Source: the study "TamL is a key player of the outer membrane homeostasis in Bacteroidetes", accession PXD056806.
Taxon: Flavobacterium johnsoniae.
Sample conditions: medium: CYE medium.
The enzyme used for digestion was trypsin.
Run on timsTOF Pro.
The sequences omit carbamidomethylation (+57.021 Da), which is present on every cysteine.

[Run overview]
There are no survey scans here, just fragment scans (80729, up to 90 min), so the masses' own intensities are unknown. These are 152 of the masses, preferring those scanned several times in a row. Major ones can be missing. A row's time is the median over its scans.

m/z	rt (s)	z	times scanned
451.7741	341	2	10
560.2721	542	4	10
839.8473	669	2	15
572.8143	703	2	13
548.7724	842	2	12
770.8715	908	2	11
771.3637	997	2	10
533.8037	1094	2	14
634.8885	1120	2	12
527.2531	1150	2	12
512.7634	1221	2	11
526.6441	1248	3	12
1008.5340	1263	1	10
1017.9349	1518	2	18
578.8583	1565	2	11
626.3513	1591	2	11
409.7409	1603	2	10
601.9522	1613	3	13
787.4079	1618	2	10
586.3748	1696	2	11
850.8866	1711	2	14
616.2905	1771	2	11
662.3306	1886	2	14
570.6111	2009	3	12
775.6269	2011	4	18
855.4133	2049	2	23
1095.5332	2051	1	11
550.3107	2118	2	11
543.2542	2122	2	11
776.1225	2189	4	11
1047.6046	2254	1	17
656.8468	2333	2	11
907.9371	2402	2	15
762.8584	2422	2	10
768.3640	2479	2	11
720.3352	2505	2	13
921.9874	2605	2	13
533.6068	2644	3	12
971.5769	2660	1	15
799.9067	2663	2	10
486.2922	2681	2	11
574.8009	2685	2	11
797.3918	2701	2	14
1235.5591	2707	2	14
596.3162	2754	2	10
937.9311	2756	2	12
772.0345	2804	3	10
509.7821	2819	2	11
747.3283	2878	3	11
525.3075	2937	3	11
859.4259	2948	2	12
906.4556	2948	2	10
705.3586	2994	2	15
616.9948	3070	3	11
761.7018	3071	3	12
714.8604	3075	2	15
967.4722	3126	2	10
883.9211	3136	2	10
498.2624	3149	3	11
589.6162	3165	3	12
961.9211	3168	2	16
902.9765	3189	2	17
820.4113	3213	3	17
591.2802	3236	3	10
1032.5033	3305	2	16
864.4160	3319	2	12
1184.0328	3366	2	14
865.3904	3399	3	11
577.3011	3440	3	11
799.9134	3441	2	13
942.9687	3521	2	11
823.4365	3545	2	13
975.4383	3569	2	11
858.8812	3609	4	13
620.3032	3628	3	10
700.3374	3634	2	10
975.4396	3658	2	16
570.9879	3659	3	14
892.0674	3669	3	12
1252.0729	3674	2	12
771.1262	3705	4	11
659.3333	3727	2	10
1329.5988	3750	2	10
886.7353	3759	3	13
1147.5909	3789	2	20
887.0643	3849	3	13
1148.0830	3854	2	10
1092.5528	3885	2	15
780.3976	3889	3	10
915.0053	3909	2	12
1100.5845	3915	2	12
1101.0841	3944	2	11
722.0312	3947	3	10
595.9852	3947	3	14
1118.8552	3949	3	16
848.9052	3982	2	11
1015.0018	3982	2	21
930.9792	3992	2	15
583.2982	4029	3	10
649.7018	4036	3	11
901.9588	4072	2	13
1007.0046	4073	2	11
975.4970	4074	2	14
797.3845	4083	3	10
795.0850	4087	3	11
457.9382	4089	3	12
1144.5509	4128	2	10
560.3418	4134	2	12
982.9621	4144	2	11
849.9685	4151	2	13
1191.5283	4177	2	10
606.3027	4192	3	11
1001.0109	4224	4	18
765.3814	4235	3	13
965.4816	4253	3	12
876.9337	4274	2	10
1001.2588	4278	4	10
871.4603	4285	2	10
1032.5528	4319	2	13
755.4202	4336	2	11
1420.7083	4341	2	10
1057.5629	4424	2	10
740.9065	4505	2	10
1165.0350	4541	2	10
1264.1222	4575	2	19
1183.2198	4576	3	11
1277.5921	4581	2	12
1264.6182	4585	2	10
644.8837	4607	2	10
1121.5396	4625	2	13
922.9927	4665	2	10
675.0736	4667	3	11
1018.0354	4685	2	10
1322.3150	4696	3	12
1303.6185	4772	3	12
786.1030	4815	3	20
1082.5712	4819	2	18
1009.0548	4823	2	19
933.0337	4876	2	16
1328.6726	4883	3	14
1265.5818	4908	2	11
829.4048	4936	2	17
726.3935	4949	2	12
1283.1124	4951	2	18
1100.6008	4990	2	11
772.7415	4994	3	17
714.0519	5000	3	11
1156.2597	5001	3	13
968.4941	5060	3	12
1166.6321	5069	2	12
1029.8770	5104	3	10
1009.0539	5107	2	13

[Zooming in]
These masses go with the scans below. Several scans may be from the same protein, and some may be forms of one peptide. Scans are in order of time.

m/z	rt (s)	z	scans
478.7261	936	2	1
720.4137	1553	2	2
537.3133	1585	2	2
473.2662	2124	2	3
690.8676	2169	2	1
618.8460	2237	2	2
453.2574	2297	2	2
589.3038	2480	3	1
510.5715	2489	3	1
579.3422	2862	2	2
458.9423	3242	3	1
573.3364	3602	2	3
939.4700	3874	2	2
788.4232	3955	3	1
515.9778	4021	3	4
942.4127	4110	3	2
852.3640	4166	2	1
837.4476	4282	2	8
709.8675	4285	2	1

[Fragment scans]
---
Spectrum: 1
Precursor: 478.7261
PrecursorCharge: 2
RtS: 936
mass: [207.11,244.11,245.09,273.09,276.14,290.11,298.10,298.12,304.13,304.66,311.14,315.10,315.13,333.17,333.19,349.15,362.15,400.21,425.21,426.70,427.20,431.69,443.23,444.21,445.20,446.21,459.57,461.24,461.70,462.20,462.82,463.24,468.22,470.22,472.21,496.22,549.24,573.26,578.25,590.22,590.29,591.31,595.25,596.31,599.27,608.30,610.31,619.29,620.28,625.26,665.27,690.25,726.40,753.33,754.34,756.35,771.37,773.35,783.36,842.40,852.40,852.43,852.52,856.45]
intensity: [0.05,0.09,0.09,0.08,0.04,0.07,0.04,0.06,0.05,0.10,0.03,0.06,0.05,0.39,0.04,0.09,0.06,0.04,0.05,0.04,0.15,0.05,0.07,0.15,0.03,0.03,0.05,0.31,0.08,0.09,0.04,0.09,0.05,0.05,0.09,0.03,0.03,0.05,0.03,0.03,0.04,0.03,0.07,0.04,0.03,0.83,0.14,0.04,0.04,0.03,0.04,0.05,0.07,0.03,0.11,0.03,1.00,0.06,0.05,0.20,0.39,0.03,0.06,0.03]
Peptide matches:
1) NAYFQGEK, 99%
Assignments: 304.66 y5++; 349.15 b3; 443.23 y4-H2O; 444.21 y4-NH3; 461.24 y4; 462.20 internal FQGE; 468.22 a4; 496.22 b4; 590.29 y5-H2O; 608.30 y5; 754.34 y6-NH3; 771.37 y6; 842.40 y7

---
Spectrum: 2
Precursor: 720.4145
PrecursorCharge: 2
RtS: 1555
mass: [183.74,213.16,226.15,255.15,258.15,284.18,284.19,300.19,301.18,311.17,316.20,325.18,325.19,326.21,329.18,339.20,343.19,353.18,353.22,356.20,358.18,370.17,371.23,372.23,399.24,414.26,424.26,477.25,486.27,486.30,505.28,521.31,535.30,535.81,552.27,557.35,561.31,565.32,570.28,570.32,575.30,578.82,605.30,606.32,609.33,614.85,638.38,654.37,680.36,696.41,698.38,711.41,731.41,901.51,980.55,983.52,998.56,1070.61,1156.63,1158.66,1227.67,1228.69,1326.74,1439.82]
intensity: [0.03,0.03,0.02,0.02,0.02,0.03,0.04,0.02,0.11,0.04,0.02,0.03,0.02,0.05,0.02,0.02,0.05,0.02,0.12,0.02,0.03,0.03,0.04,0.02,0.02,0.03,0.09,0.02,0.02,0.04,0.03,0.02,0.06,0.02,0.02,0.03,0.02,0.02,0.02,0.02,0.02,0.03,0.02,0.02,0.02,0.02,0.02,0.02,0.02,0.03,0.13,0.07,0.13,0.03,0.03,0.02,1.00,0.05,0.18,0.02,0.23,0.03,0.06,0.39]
Peptide matches:
1) IVASAPGLSSAGKPGK, 99%
Assignments: 213.16 b2; 226.15 internal KP; 258.15 internal VAS; 284.19 b3; 301.18 y3; 329.18 internal VASA; 353.22 b4-H2O; 371.23 b4; 424.26 b5-H2O; 486.30 y5; 521.31 b6-H2O; 535.30 y12++; 557.35 y6; 561.31 b13-H2O++; 570.32 b13++; 578.82 y13++; 711.41 prec-H2O++; 731.41 y8; 901.51 y10; 980.55 y11-H2O; 998.56 y11; 1156.63 y13; 1227.67 y14; 1326.74 y15; 1439.82 prec

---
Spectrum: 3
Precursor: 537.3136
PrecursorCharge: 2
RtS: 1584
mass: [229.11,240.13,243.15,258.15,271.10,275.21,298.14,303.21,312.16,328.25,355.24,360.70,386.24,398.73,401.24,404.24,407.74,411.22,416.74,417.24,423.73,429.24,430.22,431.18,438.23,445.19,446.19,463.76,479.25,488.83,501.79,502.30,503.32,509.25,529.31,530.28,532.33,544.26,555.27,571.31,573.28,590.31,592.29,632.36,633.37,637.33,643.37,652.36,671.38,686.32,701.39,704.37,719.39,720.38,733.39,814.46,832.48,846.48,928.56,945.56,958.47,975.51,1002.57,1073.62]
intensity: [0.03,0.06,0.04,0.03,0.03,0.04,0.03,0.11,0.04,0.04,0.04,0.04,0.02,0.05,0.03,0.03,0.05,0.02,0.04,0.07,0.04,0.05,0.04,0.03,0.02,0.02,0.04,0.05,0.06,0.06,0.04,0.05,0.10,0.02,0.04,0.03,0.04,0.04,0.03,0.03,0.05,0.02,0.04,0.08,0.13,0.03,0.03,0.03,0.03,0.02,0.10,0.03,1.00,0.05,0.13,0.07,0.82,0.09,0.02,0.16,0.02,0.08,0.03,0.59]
Peptide matches:
1) AGIISEVEKK, 99%
Assignments: 240.13 internal EK-H2O; 258.15 internal EK; 275.21 y2; 355.24 b4; 386.24 y3-H2O; 404.24 y3; 407.74 y7-H2O++; 416.74 y7++; 429.24 internal ISEV; 445.19 internal SEVE; 501.79 y9++; 502.30 y9++ isotope; 503.32 y4; 571.31 b6; 632.36 y5; 652.36 b7-H2O; 701.39 y6-H2O; 719.39 y6; 814.46 y7-H2O; 832.48 y7; 945.56 y8; 1002.57 y9; 1073.62 prec

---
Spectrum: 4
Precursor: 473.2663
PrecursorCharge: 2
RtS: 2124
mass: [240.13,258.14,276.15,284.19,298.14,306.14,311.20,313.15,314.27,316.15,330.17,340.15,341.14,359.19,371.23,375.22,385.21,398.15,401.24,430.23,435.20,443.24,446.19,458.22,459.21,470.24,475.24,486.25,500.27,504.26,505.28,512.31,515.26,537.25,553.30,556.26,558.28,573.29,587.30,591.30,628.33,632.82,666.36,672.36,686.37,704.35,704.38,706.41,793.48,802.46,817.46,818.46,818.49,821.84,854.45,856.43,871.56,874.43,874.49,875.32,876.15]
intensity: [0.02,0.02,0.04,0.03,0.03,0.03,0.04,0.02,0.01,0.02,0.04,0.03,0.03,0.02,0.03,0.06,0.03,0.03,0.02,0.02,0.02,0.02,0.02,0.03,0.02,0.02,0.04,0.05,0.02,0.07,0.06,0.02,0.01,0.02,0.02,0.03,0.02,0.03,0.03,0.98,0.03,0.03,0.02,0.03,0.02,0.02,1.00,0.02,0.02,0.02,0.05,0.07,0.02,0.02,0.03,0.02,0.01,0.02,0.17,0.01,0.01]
Against scan 3, this peptide measures about 128.09 Da lighter. Moved by the same mass: scan 3's y3 to 276.15 (y2 here), y4 to 375.22 (y3 here), y5 to 504.26 (y4 here), y6 to 591.30 (y5 here), y7 to 704.38 (y6 here).
Peptide matches:
1) AGIISEVEK, 99%
Assignments: 276.15 y2; 316.15 internal SEV; 330.17 internal ISE; 371.23 internal GIIS; 375.22 y3; 486.25 y4-H2O; 504.26 y4; 553.30 b6-H2O; 573.29 y5-H2O; 591.30 y5; 686.37 y6-H2O; 704.38 y6; 817.46 y7; 874.49 y8

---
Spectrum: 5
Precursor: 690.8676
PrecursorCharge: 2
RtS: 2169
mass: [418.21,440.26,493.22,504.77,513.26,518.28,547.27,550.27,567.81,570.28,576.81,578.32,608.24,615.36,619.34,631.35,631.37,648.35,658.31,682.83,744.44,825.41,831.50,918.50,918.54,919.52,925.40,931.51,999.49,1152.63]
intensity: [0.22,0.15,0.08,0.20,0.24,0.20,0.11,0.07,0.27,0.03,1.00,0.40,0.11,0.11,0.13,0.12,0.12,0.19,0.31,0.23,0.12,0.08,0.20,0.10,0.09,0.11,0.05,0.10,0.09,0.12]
Peptide matches:
1) LDPHSSIFTHVK, 90%
Assignments: 550.27 b5; 567.81 y10-H2O++; 576.81 y10++; 631.35 y5; 744.44 y6; 918.50 y8; 1152.63 y10

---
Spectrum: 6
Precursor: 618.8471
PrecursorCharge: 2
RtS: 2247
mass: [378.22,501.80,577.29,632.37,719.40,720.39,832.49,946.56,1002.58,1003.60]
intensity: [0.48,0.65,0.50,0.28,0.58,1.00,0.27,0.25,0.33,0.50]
Relative to scan 3, this peptide measures about 163.07 Da heavier. Shared peaks include that scan's y5, y6, y7, y9 and y9++.
Peptide matches:
1) YAGIISEVEKK, 90%
Assignments: 501.80 y9++; 632.37 y5; 719.40 y6; 832.49 y7; 1002.58 y9

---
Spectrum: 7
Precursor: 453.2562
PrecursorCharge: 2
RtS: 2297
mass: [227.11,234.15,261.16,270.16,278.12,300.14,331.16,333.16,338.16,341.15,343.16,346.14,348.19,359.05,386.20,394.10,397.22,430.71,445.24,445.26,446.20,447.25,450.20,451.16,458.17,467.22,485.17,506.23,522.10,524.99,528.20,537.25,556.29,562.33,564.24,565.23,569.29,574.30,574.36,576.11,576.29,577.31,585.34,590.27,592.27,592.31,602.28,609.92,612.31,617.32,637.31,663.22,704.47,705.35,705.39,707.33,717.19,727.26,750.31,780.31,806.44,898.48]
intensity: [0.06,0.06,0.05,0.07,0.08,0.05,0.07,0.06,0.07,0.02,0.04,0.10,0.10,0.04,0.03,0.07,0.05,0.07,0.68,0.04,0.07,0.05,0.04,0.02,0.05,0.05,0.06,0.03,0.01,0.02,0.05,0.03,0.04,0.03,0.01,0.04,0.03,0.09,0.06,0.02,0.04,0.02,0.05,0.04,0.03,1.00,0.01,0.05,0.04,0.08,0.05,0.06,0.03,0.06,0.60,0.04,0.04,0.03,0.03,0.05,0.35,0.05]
Peptide matches:
1) VTIFPNSK, 99%
Assignments: 261.16 internal IF; 348.19 y3; 445.24 y4; 574.30 y5-H2O; 592.31 y5; 705.39 y6; 806.44 y7

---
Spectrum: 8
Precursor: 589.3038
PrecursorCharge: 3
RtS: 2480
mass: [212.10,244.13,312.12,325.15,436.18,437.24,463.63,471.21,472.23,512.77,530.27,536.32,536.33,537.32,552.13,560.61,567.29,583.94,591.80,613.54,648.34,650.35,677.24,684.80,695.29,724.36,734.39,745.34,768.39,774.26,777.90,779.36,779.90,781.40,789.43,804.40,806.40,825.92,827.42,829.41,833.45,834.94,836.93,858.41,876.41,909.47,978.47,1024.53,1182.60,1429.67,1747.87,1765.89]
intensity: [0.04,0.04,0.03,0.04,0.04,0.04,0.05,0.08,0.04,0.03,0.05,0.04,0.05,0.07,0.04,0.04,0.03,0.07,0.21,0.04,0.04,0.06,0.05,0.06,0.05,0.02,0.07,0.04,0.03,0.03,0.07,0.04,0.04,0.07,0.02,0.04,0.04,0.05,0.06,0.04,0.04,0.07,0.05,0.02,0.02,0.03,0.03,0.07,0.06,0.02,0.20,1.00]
Peptide matches:
1) PNSATISADKMNVVYR, 99%
Assignments: 212.10 b2; 437.24 y3; 512.77 y8++; 536.32 y4; 591.80 y10++; 648.34 y11++; 724.36 b8-H2O; 734.39 y13++; 777.90 y14++; 781.40 y6; 825.92 y15-H2O++; 834.94 y15++; 1024.53 y8; 1182.60 y10; 1765.89 prec

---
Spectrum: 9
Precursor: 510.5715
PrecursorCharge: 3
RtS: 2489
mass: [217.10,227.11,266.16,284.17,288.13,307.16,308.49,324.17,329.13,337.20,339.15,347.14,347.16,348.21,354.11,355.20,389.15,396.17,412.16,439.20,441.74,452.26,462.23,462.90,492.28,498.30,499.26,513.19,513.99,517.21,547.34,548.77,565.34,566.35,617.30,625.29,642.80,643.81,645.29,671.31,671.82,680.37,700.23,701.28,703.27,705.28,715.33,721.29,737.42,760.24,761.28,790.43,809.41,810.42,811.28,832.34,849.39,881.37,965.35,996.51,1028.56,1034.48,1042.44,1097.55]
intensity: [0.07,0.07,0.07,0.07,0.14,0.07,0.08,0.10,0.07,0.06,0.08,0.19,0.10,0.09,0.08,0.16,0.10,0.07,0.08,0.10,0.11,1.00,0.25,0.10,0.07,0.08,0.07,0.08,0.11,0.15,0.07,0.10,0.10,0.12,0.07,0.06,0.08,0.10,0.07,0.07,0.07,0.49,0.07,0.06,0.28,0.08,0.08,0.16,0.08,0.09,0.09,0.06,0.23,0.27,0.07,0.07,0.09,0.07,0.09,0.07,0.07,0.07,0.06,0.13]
Peptide matches:
1) TSMNTWEDIPAHK, 99%
Assignments: 266.16 y2-H2O; 284.17 y2; 329.13 internal MNT-H2O; 337.20 y3-H2O; 347.14 internal MNT; 355.20 y3; 452.26 y4; 517.21 b5-H2O; 548.77 y9++; 565.34 y5; 671.31 y11++; 680.37 y6; 703.27 b6-H2O; 721.29 b6; 809.41 y7; 832.34 b7-H2O; 965.35 b8

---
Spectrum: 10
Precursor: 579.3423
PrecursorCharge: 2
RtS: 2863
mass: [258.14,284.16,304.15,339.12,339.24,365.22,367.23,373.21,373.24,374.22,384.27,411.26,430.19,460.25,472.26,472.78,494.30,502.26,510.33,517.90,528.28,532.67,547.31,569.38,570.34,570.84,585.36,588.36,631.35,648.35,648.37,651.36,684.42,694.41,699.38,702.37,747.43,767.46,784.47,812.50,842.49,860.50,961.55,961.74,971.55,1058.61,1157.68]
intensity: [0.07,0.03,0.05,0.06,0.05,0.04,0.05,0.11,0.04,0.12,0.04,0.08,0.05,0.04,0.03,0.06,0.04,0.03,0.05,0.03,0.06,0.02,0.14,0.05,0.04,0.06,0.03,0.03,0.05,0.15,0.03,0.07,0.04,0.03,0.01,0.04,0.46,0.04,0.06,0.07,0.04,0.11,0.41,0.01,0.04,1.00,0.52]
Peptide matches:
1) VPTIVTTVAEK, 99%
Assignments: 365.22 y7-H2O++; 373.21 internal TTVA; 374.22 y7++; 411.26 b4; 510.33 b5; 547.31 y5; 570.34 prec-H2O++; 570.84 prec-H2O++ isotope; 648.35 y6; 694.41 b7-H2O; 747.43 y7; 842.49 y8-H2O; 860.50 y8; 961.55 y9; 1058.61 y10; 1157.68 prec

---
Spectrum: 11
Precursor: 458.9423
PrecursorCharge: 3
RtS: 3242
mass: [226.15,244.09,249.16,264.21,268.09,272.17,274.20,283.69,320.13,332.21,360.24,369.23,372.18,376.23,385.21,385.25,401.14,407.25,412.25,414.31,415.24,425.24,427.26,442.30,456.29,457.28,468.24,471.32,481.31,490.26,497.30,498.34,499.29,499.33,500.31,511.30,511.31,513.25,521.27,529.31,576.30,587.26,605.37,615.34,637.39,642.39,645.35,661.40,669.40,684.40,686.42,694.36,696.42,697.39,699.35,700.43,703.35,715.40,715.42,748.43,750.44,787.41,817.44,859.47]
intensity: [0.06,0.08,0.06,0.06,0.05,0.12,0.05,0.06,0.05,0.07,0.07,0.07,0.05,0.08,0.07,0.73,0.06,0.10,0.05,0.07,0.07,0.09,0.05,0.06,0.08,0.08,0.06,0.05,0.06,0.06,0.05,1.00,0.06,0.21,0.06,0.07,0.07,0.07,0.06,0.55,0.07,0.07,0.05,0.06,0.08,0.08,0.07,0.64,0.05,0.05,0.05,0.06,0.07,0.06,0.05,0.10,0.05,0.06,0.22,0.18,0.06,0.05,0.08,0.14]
Peptide matches:
1) TKLVGAGSYLLPR, 99%
Assignments: 272.17 y2; 385.25 y3; 414.31 a4; 442.30 b4; 481.31 b5-H2O; 498.34 y4; 499.33 b5; 637.39 y12++; 661.40 y5; 697.39 b8-NH3; 748.43 y6; 859.47 b9-H2O

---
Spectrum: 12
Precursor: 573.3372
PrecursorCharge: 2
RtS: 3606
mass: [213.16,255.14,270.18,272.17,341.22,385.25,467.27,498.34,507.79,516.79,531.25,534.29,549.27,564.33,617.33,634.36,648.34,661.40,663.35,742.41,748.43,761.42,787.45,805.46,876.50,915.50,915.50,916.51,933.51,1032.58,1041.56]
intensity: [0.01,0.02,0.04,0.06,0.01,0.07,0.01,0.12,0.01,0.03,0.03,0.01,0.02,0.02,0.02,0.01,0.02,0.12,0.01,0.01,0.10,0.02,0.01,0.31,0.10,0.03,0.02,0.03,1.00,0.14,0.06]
Compared with scan 11, the neutral mass is about 229.15 Da lighter. Shared peaks include scan 11's y2, y3, y4, y5 and y6. Shifted by that mass: that scan's b4 to 213.16 (b2 here), b5 to 270.18 (b3 here).
Peptide matches:
1) LVGAGSYLLPR, 99%
Assignments: 213.16 b2; 255.14 y2-NH3; 270.18 b3; 272.17 y2; 341.22 b4; 385.25 y3; 467.27 y9++; 498.34 y4; 507.79 y10-H2O++; 516.79 y10++; 564.33 prec-H2O++; 648.34 b7; 661.40 y5; 748.43 y6; 761.42 b8; 787.45 y7-H2O; 805.46 y7; 876.50 y8; 915.50 y9-H2O; 933.51 y9; 1032.58 y10

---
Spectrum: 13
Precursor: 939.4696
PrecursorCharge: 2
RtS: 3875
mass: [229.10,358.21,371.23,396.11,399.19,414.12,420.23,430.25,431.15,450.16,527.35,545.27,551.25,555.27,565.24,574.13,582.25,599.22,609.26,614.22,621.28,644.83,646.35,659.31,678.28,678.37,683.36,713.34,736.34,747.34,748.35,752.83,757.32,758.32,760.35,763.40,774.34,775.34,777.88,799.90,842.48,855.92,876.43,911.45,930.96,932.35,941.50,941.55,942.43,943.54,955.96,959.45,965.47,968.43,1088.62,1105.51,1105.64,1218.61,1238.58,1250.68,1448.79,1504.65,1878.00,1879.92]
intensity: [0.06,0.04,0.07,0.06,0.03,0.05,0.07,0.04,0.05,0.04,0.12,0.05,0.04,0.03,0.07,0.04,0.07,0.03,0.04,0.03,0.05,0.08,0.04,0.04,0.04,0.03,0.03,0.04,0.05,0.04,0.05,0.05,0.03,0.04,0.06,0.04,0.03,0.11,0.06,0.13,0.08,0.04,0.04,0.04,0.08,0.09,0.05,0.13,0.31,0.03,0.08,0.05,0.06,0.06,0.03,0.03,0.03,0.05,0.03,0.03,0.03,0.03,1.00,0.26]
Peptide matches:
1) NNSDPVFYVNSNPAVLK, 90%
Assignments: 229.10 b2; 414.12 b4-NH3; 431.15 b4; 527.35 y5; 609.26 b6-H2O; 757.32 b7-NH3; 774.34 b7; 842.48 y8; 930.96 prec-NH3++; 941.55 y9

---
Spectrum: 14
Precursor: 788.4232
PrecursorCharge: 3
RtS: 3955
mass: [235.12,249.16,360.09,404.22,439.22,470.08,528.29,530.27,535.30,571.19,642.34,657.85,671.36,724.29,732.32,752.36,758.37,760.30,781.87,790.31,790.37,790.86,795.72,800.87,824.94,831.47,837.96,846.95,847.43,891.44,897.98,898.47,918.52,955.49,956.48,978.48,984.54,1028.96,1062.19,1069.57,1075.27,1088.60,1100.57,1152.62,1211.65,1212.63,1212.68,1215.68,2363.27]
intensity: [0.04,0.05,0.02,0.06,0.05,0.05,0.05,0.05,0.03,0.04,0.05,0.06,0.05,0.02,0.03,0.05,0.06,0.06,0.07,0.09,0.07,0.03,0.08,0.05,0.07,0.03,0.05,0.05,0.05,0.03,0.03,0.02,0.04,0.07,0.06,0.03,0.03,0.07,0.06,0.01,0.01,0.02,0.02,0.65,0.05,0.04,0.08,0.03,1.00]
Peptide matches:
1) LLDLDTPSKLDPHSSIFTHVK, 90%
Assignments: 528.29 y9++; 671.36 b6; 831.47 y7; 837.96 y15-H2O++; 846.95 y15++; 918.52 y8; 1100.57 b20-NH3++; 1152.62 y10; 1211.65 b11; 2363.27 prec

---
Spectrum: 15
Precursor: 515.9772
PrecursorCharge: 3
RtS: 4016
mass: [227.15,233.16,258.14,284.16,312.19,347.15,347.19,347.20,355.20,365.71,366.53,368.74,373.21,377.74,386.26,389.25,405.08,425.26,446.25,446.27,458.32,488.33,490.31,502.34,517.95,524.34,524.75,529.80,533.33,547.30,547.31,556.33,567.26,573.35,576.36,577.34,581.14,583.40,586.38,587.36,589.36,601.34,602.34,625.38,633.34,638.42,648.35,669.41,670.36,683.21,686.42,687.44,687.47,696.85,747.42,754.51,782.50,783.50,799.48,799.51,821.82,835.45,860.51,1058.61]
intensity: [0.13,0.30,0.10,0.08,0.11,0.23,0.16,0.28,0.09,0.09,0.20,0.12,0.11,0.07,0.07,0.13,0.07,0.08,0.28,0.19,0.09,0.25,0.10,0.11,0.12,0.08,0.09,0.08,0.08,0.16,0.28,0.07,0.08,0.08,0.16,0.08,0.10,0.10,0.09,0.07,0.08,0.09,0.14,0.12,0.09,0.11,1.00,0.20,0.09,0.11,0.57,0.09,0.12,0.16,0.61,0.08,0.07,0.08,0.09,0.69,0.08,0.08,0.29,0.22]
Compared with scan 10, the neutral mass is about 388.24 Da heavier. Recurring here: scan 10's y5, y6, y7, y8 and y10. Shifted by that mass: scan 10's b4 to 799.51 (b7 here).
Peptide matches:
1) IFKVPTIVTTVAEK, 99%
Assignments: 233.16 a2; 258.14 y2-H2O; 347.19 y3; 373.21 internal TTVA; 389.25 b3; 446.27 y4; 488.33 b4; 529.80 y10++; 547.31 y5; 648.35 y6; 669.41 b6-NH3; 686.42 b6; 747.42 y7; 782.50 b7-NH3; 799.51 b7; 860.51 y8; 1058.61 y10

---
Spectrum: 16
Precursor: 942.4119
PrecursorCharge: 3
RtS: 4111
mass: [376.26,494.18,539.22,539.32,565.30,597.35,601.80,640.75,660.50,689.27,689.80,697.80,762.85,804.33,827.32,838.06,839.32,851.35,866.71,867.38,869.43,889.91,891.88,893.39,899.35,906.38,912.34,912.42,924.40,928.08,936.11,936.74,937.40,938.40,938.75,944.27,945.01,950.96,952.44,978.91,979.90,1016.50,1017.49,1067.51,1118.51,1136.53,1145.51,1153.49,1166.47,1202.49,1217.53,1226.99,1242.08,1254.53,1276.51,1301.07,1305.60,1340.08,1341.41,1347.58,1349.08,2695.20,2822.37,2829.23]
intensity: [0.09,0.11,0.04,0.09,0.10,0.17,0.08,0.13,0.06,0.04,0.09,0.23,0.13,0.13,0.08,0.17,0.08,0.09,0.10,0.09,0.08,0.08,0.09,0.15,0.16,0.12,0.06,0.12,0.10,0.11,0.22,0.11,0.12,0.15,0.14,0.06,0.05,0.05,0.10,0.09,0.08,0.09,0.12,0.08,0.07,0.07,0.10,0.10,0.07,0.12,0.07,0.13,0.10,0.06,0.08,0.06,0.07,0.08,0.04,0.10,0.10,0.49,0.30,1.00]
Peptide matches:
1) MPYEAMDRGDNIDDWFTGDGYTKK, 90%
Assignments: 539.32 y4; 601.80 y10++; 640.75 b11++; 869.43 y8; 936.74 prec-NH3+++; 978.91 b16++; 1016.50 y9; 1166.47 b10; 1217.53 y21++; 1340.08 b23++; 1347.58 y23++

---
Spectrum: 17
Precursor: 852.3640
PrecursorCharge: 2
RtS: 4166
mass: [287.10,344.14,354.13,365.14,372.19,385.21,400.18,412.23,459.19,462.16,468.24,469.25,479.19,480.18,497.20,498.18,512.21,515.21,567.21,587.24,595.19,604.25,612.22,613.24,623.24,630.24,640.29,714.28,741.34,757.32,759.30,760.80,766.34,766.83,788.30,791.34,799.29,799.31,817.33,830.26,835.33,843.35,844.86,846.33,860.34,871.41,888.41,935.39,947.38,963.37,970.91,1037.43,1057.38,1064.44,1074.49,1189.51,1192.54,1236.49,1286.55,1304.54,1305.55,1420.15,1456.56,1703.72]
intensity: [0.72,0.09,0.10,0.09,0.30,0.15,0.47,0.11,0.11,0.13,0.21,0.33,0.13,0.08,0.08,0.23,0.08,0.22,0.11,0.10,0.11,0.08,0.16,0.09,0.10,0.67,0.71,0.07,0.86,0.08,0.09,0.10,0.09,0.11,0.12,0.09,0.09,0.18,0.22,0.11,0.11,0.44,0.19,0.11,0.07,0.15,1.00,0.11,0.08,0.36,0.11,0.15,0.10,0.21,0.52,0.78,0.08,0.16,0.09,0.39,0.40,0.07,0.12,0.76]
Peptide matches:
1) GDNIDDWFTGDGYTK, 99%
Assignments: 287.10 b3; 344.14 internal IDD; 372.19 a4; 400.18 b4; 468.24 y4; 497.20 b5-H2O; 498.18 b5-NH3; 515.21 b5; 612.22 b6-H2O; 630.24 b6; 640.29 y6; 741.34 y7; 757.32 y13-H2O++; 766.34 y13++; 799.29 b7-NH3; 843.35 prec-H2O++; 888.41 y8; 935.39 a8; 963.37 b8; 1064.44 b9; 1074.49 y9; 1189.51 y10; 1236.49 b11; 1286.55 y11-H2O; 1304.54 y11; 1305.55 y11 isotope; 1456.56 b13; 1703.72 prec

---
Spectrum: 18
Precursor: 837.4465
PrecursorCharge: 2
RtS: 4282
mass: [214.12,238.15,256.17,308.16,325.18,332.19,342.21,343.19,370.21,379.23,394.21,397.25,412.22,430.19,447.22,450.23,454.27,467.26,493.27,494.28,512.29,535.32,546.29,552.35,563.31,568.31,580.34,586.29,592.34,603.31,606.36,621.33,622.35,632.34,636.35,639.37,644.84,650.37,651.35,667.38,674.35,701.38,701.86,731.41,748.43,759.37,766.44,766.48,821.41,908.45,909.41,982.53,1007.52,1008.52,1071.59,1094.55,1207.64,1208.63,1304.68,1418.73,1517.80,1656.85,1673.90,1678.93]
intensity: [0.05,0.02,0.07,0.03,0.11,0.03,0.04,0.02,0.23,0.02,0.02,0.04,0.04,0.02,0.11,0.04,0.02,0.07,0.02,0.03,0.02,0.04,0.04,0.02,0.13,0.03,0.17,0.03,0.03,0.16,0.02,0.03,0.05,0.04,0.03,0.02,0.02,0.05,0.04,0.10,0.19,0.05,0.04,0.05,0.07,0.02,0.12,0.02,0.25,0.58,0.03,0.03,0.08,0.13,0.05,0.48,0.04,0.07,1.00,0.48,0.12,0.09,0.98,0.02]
Peptide matches:
1) GVVNPISVSFAGVDANK, 99%
Assignments: 214.12 internal VN; 238.15 b3-H2O; 256.17 b3; 325.18 internal NPI; 332.19 y3; 342.21 a4; 370.21 b4; 397.25 internal PISV; 412.22 internal NPIS; 430.19 y4-NH3; 447.22 y4; 450.23 b5-NH3; 467.26 b5; 546.29 y5; 552.35 a6; 563.31 b6-NH3; 580.34 b6; 586.29 y6-NH3; 603.31 y6; 667.38 b7; 674.35 y7; 748.43 b8-H2O; 766.44 b8; 821.41 y8; 908.45 y9; 982.53 b10-H2O; 1007.52 y10; 1071.59 b11; 1094.55 y11; 1207.64 y12; 1304.68 y13; 1418.73 y14; 1517.80 y15

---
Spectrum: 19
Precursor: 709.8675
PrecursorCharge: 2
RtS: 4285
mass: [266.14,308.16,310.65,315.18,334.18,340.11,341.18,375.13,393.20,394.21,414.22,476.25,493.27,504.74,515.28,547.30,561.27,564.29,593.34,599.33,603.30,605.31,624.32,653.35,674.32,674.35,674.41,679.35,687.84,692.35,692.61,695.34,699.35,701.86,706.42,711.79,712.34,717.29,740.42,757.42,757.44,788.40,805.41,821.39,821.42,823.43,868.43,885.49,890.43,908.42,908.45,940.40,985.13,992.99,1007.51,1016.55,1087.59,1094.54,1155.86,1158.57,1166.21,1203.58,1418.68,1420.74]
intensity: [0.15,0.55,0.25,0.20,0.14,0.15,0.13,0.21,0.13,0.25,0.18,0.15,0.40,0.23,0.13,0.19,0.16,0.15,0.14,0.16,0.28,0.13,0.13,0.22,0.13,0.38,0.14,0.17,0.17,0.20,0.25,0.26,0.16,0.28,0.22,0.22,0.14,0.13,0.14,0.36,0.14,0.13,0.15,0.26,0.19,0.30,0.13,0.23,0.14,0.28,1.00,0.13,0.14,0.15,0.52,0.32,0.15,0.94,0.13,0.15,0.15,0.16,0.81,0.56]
Against scan 18, this peptide measures about 255.16 Da lighter. Recurring here: scan 18's y6, y7, y8, y9, y10 and y11.
Peptide matches:
1) NPISVSFAGVDANK, 99%
Assignments: 308.16 b3-NH3; 334.18 internal VSF; 394.21 b4-H2O; 493.27 b5-H2O; 603.30 y6; 674.35 y7; 821.42 y8; 890.43 y9-H2O; 908.45 y9; 1007.51 y10; 1094.54 y11; 1158.57 b12

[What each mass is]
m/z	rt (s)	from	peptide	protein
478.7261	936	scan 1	NAYFQGEK	gldM
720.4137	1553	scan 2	IVASAPGLSSAGKPGK	gldM
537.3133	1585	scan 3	AGIISEVEKK	gldM
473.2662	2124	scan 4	AGIISEVEK	gldM
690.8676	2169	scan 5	LDPHSSIFTHVK	Pyridine nucleotide-disulfide oxidoreductase (A0A1J7BV09)
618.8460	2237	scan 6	YAGIISEVEKK	gldM
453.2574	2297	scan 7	VTIFPNSK	Uncharacterized protein (A5FK49)
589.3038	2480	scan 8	PNSATISADKMNVVYR	gldM
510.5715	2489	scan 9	TSMNTWEDIPAHK	Nicotinamidase-related amidase (A0A1M5QGX3)
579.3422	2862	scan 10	VPTIVTTVAEK	Nicotinamidase-related amidase (A0A1M5QGX3)
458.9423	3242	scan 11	TKLVGAGSYLLPR	gldM
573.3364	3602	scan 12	LVGAGSYLLPR	gldM
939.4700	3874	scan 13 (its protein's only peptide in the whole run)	NNSDPVFYVNSNPAVLK	murI (rests on one peptide)
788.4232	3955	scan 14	LLDLDTPSKLDPHSSIFTHVK	Pyridine nucleotide-disulfide oxidoreductase (A0A1J7BV09)
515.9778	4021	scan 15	IFKVPTIVTTVAEK	Nicotinamidase-related amidase (A0A1M5QGX3)
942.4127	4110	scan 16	MPYEAMDRGDNIDDWFTGDGYTKK	gldM
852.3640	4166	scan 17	GDNIDDWFTGDGYTK	gldM
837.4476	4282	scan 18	GVVNPISVSFAGVDANK	gldM
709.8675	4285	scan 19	NPISVSFAGVDANK	gldM

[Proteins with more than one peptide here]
- Scans 1, 2, 3, 4, 6, 8, 11, 12, 16, 17, 18 and 19: 12 peptides of GldM (gldM, Q5EGM3). These scans cover residues 113-136, 161-171, 245-252, 323-371 and 492-504 of its 513 residues.
- Scans 5 and 14: 2 peptides of Pyridine nucleotide-disulfide oxidoreductase (BKM63_06540, A0A1J7BV09). These scans cover residues 171-191 of its 416 residues.
- Scans 9, 10 and 15: 3 peptides of Nicotinamidase-related amidase (SAMN05444388_10728, A0A1M5QGX3). These scans cover residues 68-81 and 106-118 of its 229 residues.